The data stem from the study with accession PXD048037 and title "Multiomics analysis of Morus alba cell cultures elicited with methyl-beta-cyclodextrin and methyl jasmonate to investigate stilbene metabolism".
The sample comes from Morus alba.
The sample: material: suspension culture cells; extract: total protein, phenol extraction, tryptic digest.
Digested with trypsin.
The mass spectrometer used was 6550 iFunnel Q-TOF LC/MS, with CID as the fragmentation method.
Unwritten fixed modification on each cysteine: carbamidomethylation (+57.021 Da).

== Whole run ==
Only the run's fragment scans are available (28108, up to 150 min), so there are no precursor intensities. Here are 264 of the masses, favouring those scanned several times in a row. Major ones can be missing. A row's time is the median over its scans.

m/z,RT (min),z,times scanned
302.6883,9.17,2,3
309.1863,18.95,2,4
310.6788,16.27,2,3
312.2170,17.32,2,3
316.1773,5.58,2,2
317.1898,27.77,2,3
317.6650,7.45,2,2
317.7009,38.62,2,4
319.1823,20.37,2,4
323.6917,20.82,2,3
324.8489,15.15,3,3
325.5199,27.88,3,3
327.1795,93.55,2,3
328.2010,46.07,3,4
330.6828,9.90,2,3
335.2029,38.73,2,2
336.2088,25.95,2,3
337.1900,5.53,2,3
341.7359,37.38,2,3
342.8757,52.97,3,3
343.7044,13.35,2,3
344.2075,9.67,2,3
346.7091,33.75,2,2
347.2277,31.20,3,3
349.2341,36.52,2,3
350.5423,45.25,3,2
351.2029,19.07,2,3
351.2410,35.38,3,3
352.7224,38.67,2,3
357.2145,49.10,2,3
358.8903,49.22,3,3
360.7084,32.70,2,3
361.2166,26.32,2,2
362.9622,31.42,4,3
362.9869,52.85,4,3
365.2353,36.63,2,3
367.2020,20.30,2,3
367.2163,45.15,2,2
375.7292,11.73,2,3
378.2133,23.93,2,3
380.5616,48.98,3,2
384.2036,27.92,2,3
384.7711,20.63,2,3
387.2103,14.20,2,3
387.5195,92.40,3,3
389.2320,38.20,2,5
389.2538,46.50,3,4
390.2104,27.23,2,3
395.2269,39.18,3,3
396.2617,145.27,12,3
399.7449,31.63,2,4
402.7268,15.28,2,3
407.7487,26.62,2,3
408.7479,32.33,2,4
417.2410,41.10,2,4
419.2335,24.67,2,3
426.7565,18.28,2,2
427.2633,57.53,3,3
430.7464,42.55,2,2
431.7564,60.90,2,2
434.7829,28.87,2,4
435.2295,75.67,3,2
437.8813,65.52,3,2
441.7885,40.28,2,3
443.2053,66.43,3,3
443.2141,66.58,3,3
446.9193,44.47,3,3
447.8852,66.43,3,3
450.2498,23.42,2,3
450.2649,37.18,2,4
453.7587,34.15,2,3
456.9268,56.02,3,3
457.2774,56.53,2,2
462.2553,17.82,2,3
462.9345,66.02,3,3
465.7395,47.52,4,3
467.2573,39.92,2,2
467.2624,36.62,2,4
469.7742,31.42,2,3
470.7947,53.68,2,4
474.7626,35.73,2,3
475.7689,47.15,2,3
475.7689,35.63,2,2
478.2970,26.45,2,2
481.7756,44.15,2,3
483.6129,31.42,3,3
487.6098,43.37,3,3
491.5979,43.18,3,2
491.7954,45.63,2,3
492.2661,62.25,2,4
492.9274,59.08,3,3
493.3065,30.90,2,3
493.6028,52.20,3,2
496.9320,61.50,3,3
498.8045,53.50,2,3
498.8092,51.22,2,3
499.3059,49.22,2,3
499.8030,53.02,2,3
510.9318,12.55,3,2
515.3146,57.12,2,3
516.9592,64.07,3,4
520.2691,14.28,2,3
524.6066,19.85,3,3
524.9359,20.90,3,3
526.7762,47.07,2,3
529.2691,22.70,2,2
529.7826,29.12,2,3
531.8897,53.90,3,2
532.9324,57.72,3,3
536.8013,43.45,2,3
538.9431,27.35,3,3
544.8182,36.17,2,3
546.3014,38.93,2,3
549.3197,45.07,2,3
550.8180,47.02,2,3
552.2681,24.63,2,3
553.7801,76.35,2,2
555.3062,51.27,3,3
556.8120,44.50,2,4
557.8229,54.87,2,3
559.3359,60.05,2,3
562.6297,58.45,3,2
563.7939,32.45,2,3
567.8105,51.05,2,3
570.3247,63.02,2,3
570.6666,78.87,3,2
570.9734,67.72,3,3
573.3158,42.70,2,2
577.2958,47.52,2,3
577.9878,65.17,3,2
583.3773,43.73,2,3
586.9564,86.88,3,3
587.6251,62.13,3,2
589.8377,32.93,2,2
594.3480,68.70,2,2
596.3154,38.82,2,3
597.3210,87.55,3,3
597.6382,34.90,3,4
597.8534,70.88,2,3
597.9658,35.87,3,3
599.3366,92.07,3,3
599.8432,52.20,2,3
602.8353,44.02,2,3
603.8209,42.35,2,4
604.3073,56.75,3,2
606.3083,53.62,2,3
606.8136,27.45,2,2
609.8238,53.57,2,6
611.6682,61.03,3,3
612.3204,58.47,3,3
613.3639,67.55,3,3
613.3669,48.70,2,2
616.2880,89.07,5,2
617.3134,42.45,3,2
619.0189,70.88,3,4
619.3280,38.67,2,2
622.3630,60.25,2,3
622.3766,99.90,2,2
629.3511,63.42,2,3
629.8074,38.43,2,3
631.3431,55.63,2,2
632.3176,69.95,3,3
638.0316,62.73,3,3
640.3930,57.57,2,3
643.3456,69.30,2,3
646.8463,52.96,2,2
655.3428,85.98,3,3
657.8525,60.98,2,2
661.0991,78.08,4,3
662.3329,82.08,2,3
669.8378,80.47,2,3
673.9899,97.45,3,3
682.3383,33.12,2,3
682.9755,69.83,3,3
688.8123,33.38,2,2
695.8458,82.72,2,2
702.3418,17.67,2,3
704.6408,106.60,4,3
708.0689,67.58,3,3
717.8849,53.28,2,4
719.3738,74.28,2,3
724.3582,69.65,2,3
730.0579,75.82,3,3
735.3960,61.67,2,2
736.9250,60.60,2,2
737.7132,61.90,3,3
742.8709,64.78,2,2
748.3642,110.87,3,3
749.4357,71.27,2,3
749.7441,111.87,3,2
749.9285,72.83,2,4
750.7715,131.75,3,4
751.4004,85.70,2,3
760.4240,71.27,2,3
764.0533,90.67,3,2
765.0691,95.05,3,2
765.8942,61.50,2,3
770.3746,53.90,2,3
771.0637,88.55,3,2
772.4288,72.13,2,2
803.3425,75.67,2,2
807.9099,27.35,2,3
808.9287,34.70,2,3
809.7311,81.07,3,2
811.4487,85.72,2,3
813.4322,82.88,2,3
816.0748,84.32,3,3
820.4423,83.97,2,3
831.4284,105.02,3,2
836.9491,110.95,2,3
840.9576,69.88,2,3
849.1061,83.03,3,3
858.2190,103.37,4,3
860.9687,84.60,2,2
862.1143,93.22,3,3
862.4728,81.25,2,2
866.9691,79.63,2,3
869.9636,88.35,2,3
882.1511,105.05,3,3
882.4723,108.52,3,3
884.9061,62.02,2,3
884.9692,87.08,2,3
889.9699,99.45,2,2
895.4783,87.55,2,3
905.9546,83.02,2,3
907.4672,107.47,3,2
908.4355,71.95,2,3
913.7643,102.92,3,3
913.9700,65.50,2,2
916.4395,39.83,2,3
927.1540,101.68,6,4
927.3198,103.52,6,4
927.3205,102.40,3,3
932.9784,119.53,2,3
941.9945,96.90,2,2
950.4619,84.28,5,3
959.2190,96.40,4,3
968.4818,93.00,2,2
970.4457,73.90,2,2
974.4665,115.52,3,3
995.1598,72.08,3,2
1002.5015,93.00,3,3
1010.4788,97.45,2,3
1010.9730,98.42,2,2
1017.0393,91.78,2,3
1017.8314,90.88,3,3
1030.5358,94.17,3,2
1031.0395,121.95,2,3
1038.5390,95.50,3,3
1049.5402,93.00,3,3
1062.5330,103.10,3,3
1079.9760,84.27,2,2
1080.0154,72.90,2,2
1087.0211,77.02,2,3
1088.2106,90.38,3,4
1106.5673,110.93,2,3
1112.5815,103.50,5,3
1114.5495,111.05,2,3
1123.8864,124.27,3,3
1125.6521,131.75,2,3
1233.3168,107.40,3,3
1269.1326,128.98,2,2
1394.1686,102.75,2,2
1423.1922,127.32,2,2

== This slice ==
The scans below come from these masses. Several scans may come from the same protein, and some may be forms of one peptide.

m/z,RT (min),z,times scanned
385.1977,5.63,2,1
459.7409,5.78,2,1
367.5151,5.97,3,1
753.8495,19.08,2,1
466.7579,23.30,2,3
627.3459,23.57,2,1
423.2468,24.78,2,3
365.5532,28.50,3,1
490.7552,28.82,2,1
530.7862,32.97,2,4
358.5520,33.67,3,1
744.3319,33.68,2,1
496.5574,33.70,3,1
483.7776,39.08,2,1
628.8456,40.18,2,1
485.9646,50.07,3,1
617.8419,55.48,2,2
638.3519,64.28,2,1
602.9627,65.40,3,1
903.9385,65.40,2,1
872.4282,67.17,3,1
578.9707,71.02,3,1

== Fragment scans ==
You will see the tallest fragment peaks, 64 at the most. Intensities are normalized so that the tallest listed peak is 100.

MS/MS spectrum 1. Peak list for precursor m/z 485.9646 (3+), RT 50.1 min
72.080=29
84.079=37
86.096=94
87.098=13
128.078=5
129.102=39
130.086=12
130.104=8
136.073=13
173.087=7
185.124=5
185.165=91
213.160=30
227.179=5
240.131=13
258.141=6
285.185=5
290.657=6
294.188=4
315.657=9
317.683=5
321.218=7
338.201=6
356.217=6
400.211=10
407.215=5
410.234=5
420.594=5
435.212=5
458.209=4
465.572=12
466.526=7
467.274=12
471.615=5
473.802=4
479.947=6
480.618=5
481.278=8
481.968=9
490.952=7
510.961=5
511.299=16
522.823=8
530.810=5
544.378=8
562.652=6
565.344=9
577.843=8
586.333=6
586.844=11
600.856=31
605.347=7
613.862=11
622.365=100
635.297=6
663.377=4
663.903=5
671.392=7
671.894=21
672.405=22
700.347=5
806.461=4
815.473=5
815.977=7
Marked peaks:
* 544.38 = y(4)
* 586.84 = y(9)(2+)
* 622.37 = y(10)(2+)
* 671.89 = y(11)(2+)
* 213.16 = b(2)
* 400.21 = b(7)(2+)
* 129.10 = y(1)-18
* 130.09 = y(1)-17
* 577.84 = y(9)-18(2+)
* 663.38 = y(11)-17(2+)
* 185.17 = a(2)
* 240.13 = internal EK-18
* 258.14 = internal EK
* 356.22 = internal ELL
* 72.08 = V immonium
* 84.08 = K-17 immonium
* 86.10 = L/I immonium
* 130.10 = y(1)-18 iso1
Candidate: LVAEKEELLK(+43.01)LK
Conf.: very low, 35%
From: Mitochondrial pyruvate carrier (L484_012453, W9R8X9, Morus notabilis), if the peptide is right

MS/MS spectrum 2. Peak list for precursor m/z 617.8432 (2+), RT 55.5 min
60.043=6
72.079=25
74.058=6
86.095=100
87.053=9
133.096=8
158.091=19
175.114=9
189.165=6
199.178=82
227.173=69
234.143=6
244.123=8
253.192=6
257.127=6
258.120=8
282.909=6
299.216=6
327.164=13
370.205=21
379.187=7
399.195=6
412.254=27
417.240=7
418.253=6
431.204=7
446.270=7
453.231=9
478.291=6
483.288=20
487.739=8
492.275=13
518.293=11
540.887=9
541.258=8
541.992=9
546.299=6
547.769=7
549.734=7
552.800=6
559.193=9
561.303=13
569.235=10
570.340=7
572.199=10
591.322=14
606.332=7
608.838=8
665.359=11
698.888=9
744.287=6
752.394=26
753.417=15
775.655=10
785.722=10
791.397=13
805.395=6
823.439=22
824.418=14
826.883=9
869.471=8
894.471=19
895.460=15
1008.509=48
Marked peaks:
* 417.24 = y(3)
* 518.29 = y(4)
* 665.36 = y(5)
* 752.39 = y(6)
* 823.44 = y(7)
* 894.47 = y(8)
* 1008.51 = y(9)
* 561.30 = y(10)(2+)
* 227.17 = b(2)
* 412.25 = b(4)
* 483.29 = b(5)
* 158.09 = y(1)-17
* 199.18 = a(2)
* 608.84 = precursor-18(2+)
* 370.21 = internal INAA
* 60.04 = S immonium
* 86.10 = L/I immonium
Candidate: IINAASFTIER
Conf.: high, 99%
From: DNA-directed RNA polymerase RBP11-like dimerisation domain-containing protein (L484_004214, W9RE93, Morus notabilis)

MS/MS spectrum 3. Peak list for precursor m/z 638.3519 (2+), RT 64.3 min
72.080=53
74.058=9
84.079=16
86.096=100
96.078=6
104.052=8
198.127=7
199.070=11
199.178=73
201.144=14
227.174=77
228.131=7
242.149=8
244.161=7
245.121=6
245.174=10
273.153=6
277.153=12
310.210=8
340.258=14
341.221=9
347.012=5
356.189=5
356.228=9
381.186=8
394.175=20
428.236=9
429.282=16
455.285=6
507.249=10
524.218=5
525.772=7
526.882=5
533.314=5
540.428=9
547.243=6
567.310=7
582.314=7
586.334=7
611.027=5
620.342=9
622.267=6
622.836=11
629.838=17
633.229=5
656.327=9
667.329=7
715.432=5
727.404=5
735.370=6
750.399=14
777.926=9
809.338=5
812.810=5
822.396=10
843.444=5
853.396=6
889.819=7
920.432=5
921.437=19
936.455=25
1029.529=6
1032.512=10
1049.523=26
Marked peaks:
* 394.18 = y(3)
* 620.34 = y(5)
* 735.37 = y(6)
* 822.40 = y(7)
* 936.46 = y(8)
* 1049.52 = y(9)
* 227.17 = b(2)
* 340.26 = b(3)
* 1032.51 = y(9)-17
* 199.18 = a(2)
* 629.84 = precursor-17(2+)
* 84.08 = K-17 immonium
* 86.10 = L/I immonium
Candidate: LLLNSDLLCSK
Conf.: high, 99%
From: Histidine biosynthesis bifunctional protein hisIE (L484_010354, W9RWJ8, Morus notabilis)

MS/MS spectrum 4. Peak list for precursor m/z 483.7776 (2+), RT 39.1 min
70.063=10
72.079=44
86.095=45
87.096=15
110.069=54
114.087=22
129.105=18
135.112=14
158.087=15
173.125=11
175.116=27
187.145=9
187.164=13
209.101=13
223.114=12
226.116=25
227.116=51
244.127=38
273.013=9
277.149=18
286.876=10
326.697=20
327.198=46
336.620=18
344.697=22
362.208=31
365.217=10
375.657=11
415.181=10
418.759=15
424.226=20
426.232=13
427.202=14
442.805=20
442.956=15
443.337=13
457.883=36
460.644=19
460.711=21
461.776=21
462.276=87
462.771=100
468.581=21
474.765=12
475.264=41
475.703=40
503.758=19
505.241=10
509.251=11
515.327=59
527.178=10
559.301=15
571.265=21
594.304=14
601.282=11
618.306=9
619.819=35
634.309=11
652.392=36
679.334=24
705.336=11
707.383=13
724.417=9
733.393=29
Marked peaks:
* 175.12 = y(1)
* 515.33 = y(5)
* 652.39 = y(6)
* 326.70 = y(6)(2+)
* 418.76 = y(8)(2+)
* 244.13 = b(2)
* 509.25 = b(5)
* 226.12 = b(2)-18
* 474.77 = precursor-18(2+)
* 475.26 = precursor-17(2+)
* 86.10 = L/I immonium
* 110.07 = H immonium
Candidate: (+43.01)-SLAHGGLIR
Conf.: medium, 80%
From: 40S ribosomal protein S12 (L484_013506, W9R0I8, Morus notabilis), if the peptide is right

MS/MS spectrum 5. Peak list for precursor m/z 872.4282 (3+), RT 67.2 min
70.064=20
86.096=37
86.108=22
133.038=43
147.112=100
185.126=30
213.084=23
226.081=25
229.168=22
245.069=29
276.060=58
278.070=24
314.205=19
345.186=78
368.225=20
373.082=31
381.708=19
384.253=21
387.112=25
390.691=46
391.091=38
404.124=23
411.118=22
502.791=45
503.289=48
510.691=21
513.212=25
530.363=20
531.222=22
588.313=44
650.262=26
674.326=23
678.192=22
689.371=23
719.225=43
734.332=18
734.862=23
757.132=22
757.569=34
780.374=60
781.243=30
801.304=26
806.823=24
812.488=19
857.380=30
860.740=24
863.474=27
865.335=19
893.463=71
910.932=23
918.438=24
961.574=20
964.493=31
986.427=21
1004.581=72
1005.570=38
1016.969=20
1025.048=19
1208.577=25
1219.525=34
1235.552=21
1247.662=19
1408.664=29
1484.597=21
Marked peaks:
* 147.11 = y(1)
* 530.36 = y(4)
* 1004.58 = y(8)
* 502.79 = y(8)(2+)
* 1247.66 = y(10)
* 918.44 = y(15)(2+)
* 780.37 = b(7)
* 390.69 = b(7)(2+)
* 893.46 = b(8)
* 964.49 = b(9)
* 1208.58 = b(11)
* 391.09 = internal DCD
* 404.12 = internal CDQ
* 70.06 = P immonium
* 86.10 = L/I immonium
* 503.29 = y(8)(2+) iso1
Candidate: HAAQLCVLAEDCDQPDYVK(+43.01)LVK
Conf.: very low, 20%
Alternative assignments: HAAQLCVLAEDCDQPDYVKLVK(+43.01) (very low, 20%)
From: 40S ribosomal protein S12 (L484_013506, W9R0I8, Morus notabilis), if the peptide is right

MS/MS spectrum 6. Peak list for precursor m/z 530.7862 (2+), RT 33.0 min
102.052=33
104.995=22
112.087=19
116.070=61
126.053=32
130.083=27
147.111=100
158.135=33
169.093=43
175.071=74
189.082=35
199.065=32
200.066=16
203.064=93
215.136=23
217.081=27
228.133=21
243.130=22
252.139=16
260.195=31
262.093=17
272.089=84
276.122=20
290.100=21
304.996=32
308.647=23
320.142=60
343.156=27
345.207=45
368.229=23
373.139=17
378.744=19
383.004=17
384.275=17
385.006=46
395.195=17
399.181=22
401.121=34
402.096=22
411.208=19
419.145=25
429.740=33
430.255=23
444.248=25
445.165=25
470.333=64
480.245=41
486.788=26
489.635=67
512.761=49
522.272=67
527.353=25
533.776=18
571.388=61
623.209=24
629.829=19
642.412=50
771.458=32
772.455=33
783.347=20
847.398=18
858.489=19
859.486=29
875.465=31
Marked peaks:
* 147.11 = y(1)
* 260.20 = y(2)
* 470.33 = y(4)
* 571.39 = y(5)
* 642.41 = y(6)
* 771.46 = y(7)
* 858.49 = y(8)
* 203.06 = b(2)
* 290.10 = b(3)
* 419.15 = b(4)
* 272.09 = b(3)-18
* 783.35 = b(8)-18
* 175.07 = a(2)
* 522.27 = precursor-17(2+)
Candidate: DSSEATPLLK
Conf.: fairly high, 90%
From: Mitochondrial pyruvate carrier (L484_012453, W9R8X9, Morus notabilis)

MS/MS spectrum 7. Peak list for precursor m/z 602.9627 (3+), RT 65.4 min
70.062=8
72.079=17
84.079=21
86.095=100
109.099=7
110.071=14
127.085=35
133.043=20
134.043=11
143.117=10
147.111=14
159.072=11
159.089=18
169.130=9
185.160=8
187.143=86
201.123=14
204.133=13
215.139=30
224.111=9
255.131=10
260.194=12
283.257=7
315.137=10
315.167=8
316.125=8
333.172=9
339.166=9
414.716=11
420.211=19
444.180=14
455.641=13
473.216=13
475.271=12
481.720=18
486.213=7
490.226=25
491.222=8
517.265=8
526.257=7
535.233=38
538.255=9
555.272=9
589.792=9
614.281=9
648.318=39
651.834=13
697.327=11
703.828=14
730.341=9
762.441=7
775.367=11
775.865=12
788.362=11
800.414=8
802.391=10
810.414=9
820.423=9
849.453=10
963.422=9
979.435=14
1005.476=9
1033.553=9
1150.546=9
Marked peaks:
* 147.11 = y(1)
* 204.13 = y(2)
* 333.17 = y(3)
* 420.21 = y(4)
* 535.23 = y(5)
* 648.32 = y(6)
* 979.44 = y(8)
* 490.23 = y(8)(2+)
* 703.83 = y(12)(2+)
* 215.14 = b(2)
* 315.17 = y(3)-18
* 802.39 = y(7)-17
* 481.72 = y(8)-17(2+)
* 538.26 = y(9)-17(2+)
* 788.36 = y(14)-17(2+)
* 697.33 = b(7)-18
* 810.41 = b(8)-18
* 187.14 = a(2)
* 316.13 = internal EW
* 84.08 = K-17 immonium
* 86.10 = L/I immonium
* 133.04 = C(cam) immonium
* 159.09 = W immonium
Candidate: TLGEWAGLCK(+43.01)IDSEGK
Conf.: fairly high, 90%
From: 40S ribosomal protein S12 (L484_013506, W9R0I8, Morus notabilis)

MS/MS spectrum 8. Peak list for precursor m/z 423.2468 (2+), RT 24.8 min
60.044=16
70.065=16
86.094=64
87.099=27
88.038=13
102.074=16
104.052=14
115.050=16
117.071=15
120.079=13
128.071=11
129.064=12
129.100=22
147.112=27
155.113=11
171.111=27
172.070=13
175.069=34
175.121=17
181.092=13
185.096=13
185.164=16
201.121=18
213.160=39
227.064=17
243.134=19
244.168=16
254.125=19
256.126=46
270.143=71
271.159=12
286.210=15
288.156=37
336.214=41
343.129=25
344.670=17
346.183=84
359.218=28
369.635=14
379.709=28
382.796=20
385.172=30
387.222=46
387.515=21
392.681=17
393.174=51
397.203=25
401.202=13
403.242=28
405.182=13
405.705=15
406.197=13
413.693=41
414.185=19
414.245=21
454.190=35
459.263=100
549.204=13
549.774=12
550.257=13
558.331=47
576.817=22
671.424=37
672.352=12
Marked peaks:
* 175.12 = y(1)
* 346.18 = y(3)
* 459.26 = y(4)
* 558.33 = y(5)
* 671.42 = y(6)
* 336.21 = y(6)(2+)
* 175.07 = b(2)
* 288.16 = b(3)
* 387.22 = b(4)
* 271.16 = y(5)-17(2+)
* 270.14 = b(3)-18
* 60.04 = a(1)
* 414.25 = precursor-18(2+)
* 86.09 = L/I immonium
Candidate: SSLVIGNR
Conf.: fairly high, 95%
From: MaUSP1-like protein (A0A9E8MGS8, Morus alba)

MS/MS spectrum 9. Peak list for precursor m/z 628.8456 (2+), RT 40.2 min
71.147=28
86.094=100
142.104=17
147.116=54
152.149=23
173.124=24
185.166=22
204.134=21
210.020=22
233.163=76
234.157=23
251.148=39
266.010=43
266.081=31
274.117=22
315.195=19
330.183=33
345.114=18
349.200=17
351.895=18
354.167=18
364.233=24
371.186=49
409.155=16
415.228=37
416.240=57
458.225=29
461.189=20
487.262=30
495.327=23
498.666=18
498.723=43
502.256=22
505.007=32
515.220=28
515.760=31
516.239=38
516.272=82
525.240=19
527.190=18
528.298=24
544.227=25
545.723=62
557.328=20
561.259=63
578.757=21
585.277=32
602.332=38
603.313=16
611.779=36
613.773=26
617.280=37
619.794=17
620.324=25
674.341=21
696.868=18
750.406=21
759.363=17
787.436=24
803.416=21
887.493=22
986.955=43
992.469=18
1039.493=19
Marked peaks:
* 602.33 = y(5)
* 515.76 = y(8)(2+)
* 364.23 = b(3)
* 620.32 = precursor-17(2+)
* 86.09 = L/I immonium
Candidate: LLHQYPNIMK
Conf.: fairly high, 90%
From: Malignant T-cell-amplified sequence 1 (L484_003051, W9RLW3, Morus notabilis)

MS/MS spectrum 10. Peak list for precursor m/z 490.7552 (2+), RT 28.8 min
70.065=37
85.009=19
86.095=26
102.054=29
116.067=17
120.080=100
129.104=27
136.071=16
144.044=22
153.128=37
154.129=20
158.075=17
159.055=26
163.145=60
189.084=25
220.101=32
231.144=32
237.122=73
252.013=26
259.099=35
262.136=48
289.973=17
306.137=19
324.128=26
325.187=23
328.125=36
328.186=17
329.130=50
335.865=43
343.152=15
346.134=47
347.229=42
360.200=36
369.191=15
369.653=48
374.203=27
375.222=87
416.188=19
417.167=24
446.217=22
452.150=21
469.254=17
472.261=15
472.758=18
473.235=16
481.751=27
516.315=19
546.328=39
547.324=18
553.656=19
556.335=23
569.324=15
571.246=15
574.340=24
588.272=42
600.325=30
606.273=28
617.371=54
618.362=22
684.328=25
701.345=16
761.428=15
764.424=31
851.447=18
Marked peaks:
* 262.14 = y(2)
* 375.22 = y(3)
* 546.33 = y(4)
* 617.37 = y(5)
* 764.42 = y(6)
* 851.45 = y(7)
* 606.27 = b(5)
* 600.33 = y(5)-17
* 374.20 = y(6)-17(2+)
* 346.13 = b(3)-18
* 417.17 = b(4)-18
* 588.27 = b(5)-18
* 701.35 = b(6)-18
* 102.05 = a(1)
* 189.08 = a(2)
* 481.75 = precursor-18(2+)
* 86.10 = L/I immonium
* 120.08 = F immonium
Candidate: ESFAK(+43.01)IDK
Conf.: fairly high, 90%
From: Mitochondrial pyruvate carrier (L484_012453, W9R8X9, Morus notabilis)

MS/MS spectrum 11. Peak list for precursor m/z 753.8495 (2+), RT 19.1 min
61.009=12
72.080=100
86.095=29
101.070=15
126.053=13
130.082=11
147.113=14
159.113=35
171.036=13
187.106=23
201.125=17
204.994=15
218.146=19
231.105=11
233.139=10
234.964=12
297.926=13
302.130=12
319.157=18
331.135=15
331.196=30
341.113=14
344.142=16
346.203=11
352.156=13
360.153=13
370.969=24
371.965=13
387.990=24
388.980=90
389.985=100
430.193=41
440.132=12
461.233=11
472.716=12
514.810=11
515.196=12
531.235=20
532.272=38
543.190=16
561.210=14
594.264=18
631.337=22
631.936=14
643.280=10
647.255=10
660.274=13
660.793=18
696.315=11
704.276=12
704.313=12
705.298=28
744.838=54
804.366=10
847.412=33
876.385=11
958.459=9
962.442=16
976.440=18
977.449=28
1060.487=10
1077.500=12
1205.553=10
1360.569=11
Marked peaks:
* 147.11 = y(1)
* 218.15 = y(2)
* 346.20 = y(3)
* 461.23 = y(4)
* 532.27 = y(5)
* 631.34 = y(6)
* 847.41 = y(8)
* 976.44 = y(9)
* 1077.50 = y(10)
* 1205.55 = y(11)
* 660.79 = y(12)(2+)
* 704.31 = y(13)(2+)
* 187.11 = b(2)
* 302.13 = b(3)
* 430.19 = b(4)
* 531.24 = b(5)
* 660.27 = b(6)
* 1360.57 = b(13)
* 201.13 = y(2)-17
* 958.46 = y(9)-18
* 1060.49 = y(10)-17
* 594.26 = y(11)-18(2+)
* 159.11 = a(2)
* 744.84 = precursor-18(2+)
* 72.08 = V immonium
* 101.07 = Q immonium
Candidate: VSDQTESEVADQAK
Conf.: high, 99%
From: Mitochondrial pyruvate carrier (L484_012453, W9R8X9, Morus notabilis)

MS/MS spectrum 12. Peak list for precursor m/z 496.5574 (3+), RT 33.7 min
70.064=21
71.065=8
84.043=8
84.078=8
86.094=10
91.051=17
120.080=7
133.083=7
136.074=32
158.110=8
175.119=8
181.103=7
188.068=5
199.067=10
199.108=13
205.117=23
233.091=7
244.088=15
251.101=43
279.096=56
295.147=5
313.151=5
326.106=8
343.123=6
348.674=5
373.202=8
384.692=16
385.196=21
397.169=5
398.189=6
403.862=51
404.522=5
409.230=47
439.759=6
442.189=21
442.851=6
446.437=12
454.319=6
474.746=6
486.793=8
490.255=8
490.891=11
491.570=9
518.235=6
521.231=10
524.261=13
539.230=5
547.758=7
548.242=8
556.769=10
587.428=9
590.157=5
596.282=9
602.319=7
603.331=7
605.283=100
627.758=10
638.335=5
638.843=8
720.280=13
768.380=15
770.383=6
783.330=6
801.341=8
Marked peaks:
* 175.12 = y(1)
* 409.23 = y(3)
* 205.12 = y(3)(2+)
* 524.26 = y(4)
* 768.38 = y(6)
* 384.69 = y(6)(2+)
* 556.77 = y(9)(2+)
* 605.28 = y(10)(2+)
* 403.86 = y(10)(3+)
* 279.10 = b(2)
* 720.28 = b(6)
* 295.15 = y(2)-17
* 547.76 = y(9)-18(2+)
* 548.24 = y(9)-17(2+)
* 596.28 = y(10)-18(2+)
* 251.10 = a(2)
* 199.11 = internal PT
* 313.15 = internal PTN
* 70.06 = P immonium
* 84.04 = E-18 immonium
* 120.08 = F immonium
* 136.07 = Y immonium
Candidate: YDPTNEPFDPHR
Conf.: high, 99%
From: Mitochondrial pyruvate carrier (L484_012453, W9R8X9, Morus notabilis)

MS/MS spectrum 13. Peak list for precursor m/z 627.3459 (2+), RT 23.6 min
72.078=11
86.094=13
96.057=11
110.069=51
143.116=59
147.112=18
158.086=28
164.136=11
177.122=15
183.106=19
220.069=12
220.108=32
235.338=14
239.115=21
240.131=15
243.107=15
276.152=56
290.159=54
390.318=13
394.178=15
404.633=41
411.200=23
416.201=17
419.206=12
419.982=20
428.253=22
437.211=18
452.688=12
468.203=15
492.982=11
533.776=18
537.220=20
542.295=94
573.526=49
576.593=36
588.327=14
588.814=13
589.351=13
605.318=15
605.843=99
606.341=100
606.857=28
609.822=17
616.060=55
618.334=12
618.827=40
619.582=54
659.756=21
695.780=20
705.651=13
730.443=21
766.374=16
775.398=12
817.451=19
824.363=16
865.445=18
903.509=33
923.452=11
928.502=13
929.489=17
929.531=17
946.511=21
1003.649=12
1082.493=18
Marked peaks:
* 147.11 = y(1)
* 276.15 = y(2)
* 730.44 = y(6)
* 946.51 = y(8)
* 542.30 = y(9)(2+)
* 437.21 = b(4)
* 766.37 = b(7)
* 865.45 = b(8)
* 928.50 = y(8)-18
* 929.49 = y(8)-17
* 533.78 = y(9)-17(2+)
* 290.16 = b(3)-18
* 419.21 = b(4)-18
* 143.12 = a(2)
* 618.33 = precursor-18(2+)
* 618.83 = precursor-17(2+)
* 72.08 = V immonium
* 86.09 = L/I immonium
* 110.07 = H immonium
Candidate: GLHESAK(+43.01)VIEK
Conf.: fairly high, 90%
From: 40S ribosomal protein S12 (L484_013506, W9R0I8, Morus notabilis)

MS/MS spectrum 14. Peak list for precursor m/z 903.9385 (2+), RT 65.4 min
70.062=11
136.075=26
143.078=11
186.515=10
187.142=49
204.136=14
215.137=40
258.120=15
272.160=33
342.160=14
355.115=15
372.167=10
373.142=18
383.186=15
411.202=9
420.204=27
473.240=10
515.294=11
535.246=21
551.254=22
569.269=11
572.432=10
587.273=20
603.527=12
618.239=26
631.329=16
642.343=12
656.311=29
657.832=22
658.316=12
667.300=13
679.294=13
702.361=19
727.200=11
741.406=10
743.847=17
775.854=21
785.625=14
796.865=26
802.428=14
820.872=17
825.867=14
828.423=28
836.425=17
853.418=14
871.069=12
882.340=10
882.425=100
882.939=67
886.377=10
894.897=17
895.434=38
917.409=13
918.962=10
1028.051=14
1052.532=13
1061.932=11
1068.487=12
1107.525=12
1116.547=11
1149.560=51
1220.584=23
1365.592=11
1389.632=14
Marked peaks:
* 204.14 = y(2)
* 420.20 = y(4)
* 535.25 = y(5)
* 1149.56 = y(10)
* 1220.58 = y(11)
* 796.87 = y(14)(2+)
* 853.42 = y(15)(2+)
* 215.14 = b(2)
* 272.16 = b(3)
* 587.27 = b(5)
* 658.32 = b(6)
* 828.42 = b(8)
* 1389.63 = y(12)-17
* 383.19 = b(4)-18
* 569.27 = b(5)-18
* 187.14 = a(2)
* 895.43 = precursor-17(2+)
Candidate: TLGEWAGLCK(+43.01)IDSEGK
Conf.: low, 40%
Alternative assignments: TLGEWAGLCKIDSEGK(+43.01) (very low, 10%)
From: 40S ribosomal protein S12 (L484_013506, W9R0I8, Morus notabilis), if the peptide is right

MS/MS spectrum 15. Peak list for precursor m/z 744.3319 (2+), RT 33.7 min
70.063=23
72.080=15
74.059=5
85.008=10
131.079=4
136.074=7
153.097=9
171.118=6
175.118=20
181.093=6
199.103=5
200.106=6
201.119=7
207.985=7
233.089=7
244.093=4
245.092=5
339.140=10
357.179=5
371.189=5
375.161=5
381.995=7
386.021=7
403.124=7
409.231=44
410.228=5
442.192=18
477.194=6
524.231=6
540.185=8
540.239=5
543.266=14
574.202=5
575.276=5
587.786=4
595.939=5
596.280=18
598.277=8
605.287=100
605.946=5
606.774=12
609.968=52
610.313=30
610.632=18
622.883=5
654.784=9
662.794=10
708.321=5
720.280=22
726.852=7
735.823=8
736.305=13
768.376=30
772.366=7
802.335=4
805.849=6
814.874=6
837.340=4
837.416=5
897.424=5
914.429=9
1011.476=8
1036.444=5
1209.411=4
Same neutral mass as scan 12, at another charge and at about the same time. Shared peaks include that scan's b(6), y(1), y(3), y(6) and y(10)(2+).
Marked peaks:
* 175.12 = y(1)
* 409.23 = y(3)
* 768.38 = y(6)
* 897.42 = y(7)
* 1011.48 = y(8)
* 605.29 = y(10)(2+)
* 662.79 = y(11)(2+)
* 477.19 = b(4)
* 720.28 = b(6)
* 596.28 = y(10)-18(2+)
* 735.82 = precursor-17(2+)
* 244.09 = internal NE
* 442.19 = internal PTNE
* 70.06 = P immonium
* 74.06 = T immonium
* 136.07 = Y immonium
Candidate: YDPTNEPFDPHR
Conf.: high, 99%
From: Mitochondrial pyruvate carrier (L484_012453, W9R8X9, Morus notabilis)

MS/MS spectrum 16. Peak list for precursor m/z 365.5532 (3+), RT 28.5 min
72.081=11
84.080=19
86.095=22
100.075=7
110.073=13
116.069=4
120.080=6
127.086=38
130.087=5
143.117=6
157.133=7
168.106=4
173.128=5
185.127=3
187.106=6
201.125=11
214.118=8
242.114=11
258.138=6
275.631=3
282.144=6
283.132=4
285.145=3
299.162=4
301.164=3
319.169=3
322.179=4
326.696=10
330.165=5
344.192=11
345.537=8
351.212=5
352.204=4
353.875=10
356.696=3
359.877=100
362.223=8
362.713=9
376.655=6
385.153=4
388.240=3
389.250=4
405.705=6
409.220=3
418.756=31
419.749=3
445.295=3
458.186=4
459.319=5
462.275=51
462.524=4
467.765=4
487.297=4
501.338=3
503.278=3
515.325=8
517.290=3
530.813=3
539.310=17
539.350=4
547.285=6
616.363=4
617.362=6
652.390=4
Marked peaks:
* 515.33 = y(5)
* 652.39 = y(6)
* 326.70 = y(6)(2+)
* 362.22 = y(7)(2+)
* 418.76 = y(8)(2+)
* 462.28 = y(9)(2+)
* 319.17 = b(6)(2+)
* 242.11 = b(2)-17
* 282.14 = b(5)-17(2+)
* 359.88 = precursor-17(3+)
* 157.13 = internal LA-28
* 185.13 = internal LA
* 409.22 = internal SLAH
* 86.10 = L/I immonium
* 110.07 = H immonium
Candidate: K(+43.01)SLAHGGLIR
Conf.: fairly high, 90%
From: 40S ribosomal protein S12 (L484_013506, W9R0I8, Morus notabilis)

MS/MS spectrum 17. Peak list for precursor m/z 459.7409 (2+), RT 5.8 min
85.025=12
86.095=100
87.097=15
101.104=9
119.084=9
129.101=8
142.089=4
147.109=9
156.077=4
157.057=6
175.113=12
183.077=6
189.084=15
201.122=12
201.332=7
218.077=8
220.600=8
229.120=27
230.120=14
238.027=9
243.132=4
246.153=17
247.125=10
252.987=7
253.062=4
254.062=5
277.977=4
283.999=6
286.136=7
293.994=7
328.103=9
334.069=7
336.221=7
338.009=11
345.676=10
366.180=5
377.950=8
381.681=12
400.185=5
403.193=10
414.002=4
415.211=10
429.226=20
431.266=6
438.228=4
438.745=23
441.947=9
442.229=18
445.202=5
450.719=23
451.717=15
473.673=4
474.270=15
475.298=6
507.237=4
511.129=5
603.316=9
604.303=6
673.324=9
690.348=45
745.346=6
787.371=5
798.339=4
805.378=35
Marked peaks:
* 246.15 = y(2)
* 474.27 = y(4)
* 603.32 = y(5)
* 690.35 = y(6)
* 345.68 = y(6)(2+)
* 805.38 = y(7)
* 403.19 = y(7)(2+)
* 229.12 = b(2)
* 673.32 = b(6)
* 787.37 = y(7)-18
* 201.12 = a(2)
* 450.72 = precursor-18(2+)
* 445.20 = internal SEGK(+43.01)
* 86.10 = L/I immonium
* 87.10 = L/I immonium iso1
Candidate: IDSEGK(+43.01)AR
Conf.: medium, 75%
From: 40S ribosomal protein S12 (L484_013506, W9R0I8, Morus notabilis), if the peptide is right

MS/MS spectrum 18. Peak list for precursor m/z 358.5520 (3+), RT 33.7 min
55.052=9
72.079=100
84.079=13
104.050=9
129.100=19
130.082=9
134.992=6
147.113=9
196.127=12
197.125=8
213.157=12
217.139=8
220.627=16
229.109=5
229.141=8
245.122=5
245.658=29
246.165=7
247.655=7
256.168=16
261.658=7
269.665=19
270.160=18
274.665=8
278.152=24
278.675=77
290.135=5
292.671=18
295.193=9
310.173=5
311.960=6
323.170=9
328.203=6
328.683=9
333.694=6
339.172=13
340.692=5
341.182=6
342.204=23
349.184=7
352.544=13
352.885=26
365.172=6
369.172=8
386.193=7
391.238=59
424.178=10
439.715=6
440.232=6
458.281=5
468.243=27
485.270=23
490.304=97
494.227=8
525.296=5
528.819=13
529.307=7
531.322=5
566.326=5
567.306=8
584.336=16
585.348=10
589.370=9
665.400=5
Marked peaks:
* 147.11 = y(1)
* 278.15 = y(2)
* 391.24 = y(3)
* 490.30 = y(4)
* 245.66 = y(4)(2+)
* 589.37 = y(5)
* 295.19 = y(5)(2+)
* 485.27 = b(4)
* 584.34 = b(5)
* 292.67 = b(5)(2+)
* 342.20 = b(6)(2+)
* 369.17 = b(3)-17
* 468.24 = b(4)-17
* 566.33 = b(5)-18
* 567.31 = b(5)-17
* 665.40 = b(6)-18
* 333.69 = b(6)-17(2+)
* 352.54 = precursor-18(3+)
* 213.16 = internal VL
* 72.08 = V immonium
* 104.05 = M immonium
Candidate: QKEVVVLMK
Conf.: high, 99%
From: MaUSP1-like protein (A0A9E8MGS8, Morus alba)

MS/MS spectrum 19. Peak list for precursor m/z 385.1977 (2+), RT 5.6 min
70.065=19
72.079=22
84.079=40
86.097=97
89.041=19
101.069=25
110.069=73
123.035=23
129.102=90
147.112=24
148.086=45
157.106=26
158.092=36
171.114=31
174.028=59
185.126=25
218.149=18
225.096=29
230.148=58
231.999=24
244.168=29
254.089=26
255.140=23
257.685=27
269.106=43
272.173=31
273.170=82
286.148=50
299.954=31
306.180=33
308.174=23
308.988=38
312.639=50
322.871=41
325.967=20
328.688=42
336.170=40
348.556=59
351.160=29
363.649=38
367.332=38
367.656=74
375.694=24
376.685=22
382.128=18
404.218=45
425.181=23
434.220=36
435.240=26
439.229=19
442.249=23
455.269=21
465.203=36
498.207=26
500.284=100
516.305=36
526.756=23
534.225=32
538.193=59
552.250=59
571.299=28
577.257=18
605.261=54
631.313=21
Marked peaks:
* 147.11 = y(1)
* 218.15 = y(2)
* 434.22 = y(4)
* 286.15 = y(5)(2+)
* 336.17 = b(3)
* 465.20 = b(4)
* 552.25 = b(5)
* 129.10 = y(1)-18
* 534.23 = b(5)-18
* 605.26 = b(6)-18
* 171.11 = a(2)
* 308.17 = a(3)
* 376.69 = precursor-17(2+)
* 84.08 = K-17 immonium
* 86.10 = L/I immonium
* 110.07 = H immonium
Candidate: (+27.99)-GLHESAK
Conf.: medium, 75%
From: 40S ribosomal protein S12 (L484_013506, W9R0I8, Morus notabilis), if the peptide is right

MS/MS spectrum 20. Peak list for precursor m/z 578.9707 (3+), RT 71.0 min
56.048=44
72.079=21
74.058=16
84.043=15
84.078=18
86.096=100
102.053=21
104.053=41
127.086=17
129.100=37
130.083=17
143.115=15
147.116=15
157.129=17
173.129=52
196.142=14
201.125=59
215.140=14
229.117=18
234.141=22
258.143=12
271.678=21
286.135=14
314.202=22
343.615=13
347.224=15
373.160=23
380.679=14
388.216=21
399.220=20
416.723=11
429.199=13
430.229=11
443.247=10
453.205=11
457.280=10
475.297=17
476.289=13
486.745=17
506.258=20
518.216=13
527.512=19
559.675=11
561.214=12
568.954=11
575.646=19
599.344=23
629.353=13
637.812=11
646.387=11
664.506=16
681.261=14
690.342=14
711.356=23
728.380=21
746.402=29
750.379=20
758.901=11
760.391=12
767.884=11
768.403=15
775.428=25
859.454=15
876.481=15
Marked peaks:
* 147.12 = y(1)
* 234.14 = y(2)
* 347.22 = y(3)
* 475.30 = y(4)
* 646.39 = y(5)
* 775.43 = y(6)
* 388.22 = y(6)(2+)
* 876.48 = y(7)
* 711.36 = y(12)(2+)
* 767.88 = y(13)(2+)
* 201.13 = b(2)
* 314.20 = b(3)
* 443.25 = b(4)
* 599.34 = b(6)
* 728.38 = b(7)
* 129.10 = y(1)-18
* 457.28 = y(4)-18
* 629.35 = y(5)-17
* 859.45 = y(7)-17
* 430.23 = y(7)-17(2+)
* 637.81 = y(11)-18(2+)
* 758.90 = y(13)-18(2+)
* 173.13 = a(2)
* 229.12 = internal VE
* 399.22 = internal LEGV
* 72.08 = V immonium
* 74.06 = T immonium
* 84.04 = E-18 immonium
* 86.10 = L/I immonium
* 102.05 = E immonium
* 104.05 = M immonium
Candidate: SLLEGVEMTEK(+43.01)QLSK
Conf.: fairly high, 90%
From: Mitochondrial pyruvate carrier (L484_012453, W9R8X9, Morus notabilis)

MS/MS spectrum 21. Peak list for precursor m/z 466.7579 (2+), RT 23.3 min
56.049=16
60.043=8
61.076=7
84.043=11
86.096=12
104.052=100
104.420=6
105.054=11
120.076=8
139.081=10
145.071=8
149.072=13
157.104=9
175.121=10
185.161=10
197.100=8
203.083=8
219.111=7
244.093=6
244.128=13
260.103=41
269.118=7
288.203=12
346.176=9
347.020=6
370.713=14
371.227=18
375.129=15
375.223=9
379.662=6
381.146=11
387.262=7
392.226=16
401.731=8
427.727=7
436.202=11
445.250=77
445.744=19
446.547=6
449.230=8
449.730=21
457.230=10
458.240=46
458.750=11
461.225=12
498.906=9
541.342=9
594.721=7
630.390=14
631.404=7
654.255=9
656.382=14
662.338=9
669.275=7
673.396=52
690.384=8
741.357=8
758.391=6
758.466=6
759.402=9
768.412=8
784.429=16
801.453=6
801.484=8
Marked peaks:
* 175.12 = y(1)
* 288.20 = y(2)
* 673.40 = y(5)
* 801.45 = y(6)
* 260.10 = b(2)
* 375.13 = b(3)
* 758.39 = b(6)
* 541.34 = y(4)-17
* 656.38 = y(5)-17
* 784.43 = y(6)-17
* 392.23 = y(6)-18(2+)
* 741.36 = b(6)-17
* 458.24 = precursor-17(2+)
* 244.09 = internal QD
* 84.04 = Q-17 immonium
* 86.10 = L/I immonium
* 104.05 = M immonium
* 105.05 = M immonium iso1
Candidate: MQDK(+43.01)VLR
Conf.: fairly high, 90%
From: Mitochondrial pyruvate carrier (L484_012453, W9R8X9, Morus notabilis)

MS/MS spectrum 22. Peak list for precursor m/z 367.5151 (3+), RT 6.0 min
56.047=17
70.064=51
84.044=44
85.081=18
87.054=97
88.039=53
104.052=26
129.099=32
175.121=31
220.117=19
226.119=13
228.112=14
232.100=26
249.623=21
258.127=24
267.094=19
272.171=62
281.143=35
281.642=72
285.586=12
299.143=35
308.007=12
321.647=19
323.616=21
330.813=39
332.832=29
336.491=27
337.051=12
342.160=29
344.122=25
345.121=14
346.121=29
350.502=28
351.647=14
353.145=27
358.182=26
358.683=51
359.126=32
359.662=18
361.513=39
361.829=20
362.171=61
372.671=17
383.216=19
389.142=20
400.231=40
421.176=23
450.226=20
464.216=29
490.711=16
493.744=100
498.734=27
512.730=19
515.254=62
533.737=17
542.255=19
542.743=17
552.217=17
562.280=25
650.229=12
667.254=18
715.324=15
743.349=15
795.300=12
Marked peaks:
* 175.12 = y(1)
* 272.17 = y(2)
* 400.23 = y(3)
* 515.25 = y(4)
* 743.35 = y(6)
* 450.23 = y(7)(2+)
* 493.74 = y(8)(2+)
* 358.18 = b(3)
* 87.05 = a(1)
* 361.51 = precursor-18(3+)
* 70.06 = P immonium
* 84.04 = Q-17 immonium
* 88.04 = D immonium
* 104.05 = M immonium
Candidate: NSRPMDQPR
Conf.: high, 99%
From: MORF/ORRM1/DAG-like MORF domain-containing protein (L484_003751, W9ST80, Morus notabilis)

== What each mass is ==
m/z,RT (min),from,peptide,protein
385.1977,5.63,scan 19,(+27.99)-GLHESAK (uncertain),"40S ribosomal protein S12 (W9R0I8), if the peptide is right"
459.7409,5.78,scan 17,IDSEGK(+43.01)AR (uncertain),"40S ribosomal protein S12 (W9R0I8), if the peptide is right"
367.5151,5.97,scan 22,NSRPMDQPR,MORF/ORRM1/DAG-like MORF domain-containing protein (W9ST80)
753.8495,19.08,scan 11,VSDQTESEVADQAK,Mitochondrial pyruvate carrier (W9R8X9)
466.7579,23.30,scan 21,MQDK(+43.01)VLR,Mitochondrial pyruvate carrier (W9R8X9)
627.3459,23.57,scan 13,GLHESAK(+43.01)VIEK,40S ribosomal protein S12 (W9R0I8)
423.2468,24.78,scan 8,SSLVIGNR,MaUSP1-like protein (A0A9E8MGS8)
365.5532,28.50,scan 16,K(+43.01)SLAHGGLIR,40S ribosomal protein S12 (W9R0I8)
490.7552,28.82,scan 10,ESFAK(+43.01)IDK,Mitochondrial pyruvate carrier (W9R8X9)
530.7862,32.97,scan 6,DSSEATPLLK,Mitochondrial pyruvate carrier (W9R8X9)
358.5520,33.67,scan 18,QKEVVVLMK,MaUSP1-like protein (A0A9E8MGS8)
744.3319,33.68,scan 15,YDPTNEPFDPHR,Mitochondrial pyruvate carrier (W9R8X9)
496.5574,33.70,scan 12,YDPTNEPFDPHR,Mitochondrial pyruvate carrier (W9R8X9)
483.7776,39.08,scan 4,(+43.01)-SLAHGGLIR (uncertain),"40S ribosomal protein S12 (W9R0I8), if the peptide is right"
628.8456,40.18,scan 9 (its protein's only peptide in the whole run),LLHQYPNIMK,Malignant T-cell-amplified sequence 1 (W9RLW3) (rests on one peptide)
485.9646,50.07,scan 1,LVAEKEELLK(+43.01)LK (only a guess),"Mitochondrial pyruvate carrier (W9R8X9), if the peptide is right"
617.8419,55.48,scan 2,IINAASFTIER,DNA-directed RNA polymerase RBP11-like dimerisation domain-containing protein (W9RE93)
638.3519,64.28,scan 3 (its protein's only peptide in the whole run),LLLNSDLLCSK,Histidine biosynthesis bifunctional protein hisIE (W9RWJ8) (rests on one peptide)
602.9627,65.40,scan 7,TLGEWAGLCK(+43.01)IDSEGK,40S ribosomal protein S12 (W9R0I8)
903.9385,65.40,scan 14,TLGEWAGLCK(+43.01)IDSEGK (only a guess),"40S ribosomal protein S12 (W9R0I8), if the peptide is right"
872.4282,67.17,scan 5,HAAQLCVLAEDCDQPDYVK(+43.01)LVK (only a guess),"40S ribosomal protein S12 (W9R0I8), if the peptide is right"
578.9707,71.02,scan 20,SLLEGVEMTEK(+43.01)QLSK,Mitochondrial pyruvate carrier (W9R8X9)

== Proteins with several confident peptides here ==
- Scans 6, 10, 11, 12, 15, 20 and 21: 6 peptides of Mitochondrial pyruvate carrier (L484_012453, W9R8X9, Morus notabilis). These scans cover residues 169-182, 246-252, 299-306, 309-333 and 343-354 of its 405 residues. Scan 1 may belong here too.
- Scans 7, 13 and 16: 3 peptides of 40S ribosomal protein S12 (L484_013506, W9R0I8, Morus notabilis). These scans cover residues 34-54 and 94-109 of its 141 residues. Scans 4, 5, 14, 17 and 19 may belong here too.
- Scans 8 and 18: 2 peptides of MaUSP1-like protein (A0A9E8MGS8, Morus alba). These scans cover residues 93-101 and 121-128 of its 166 residues.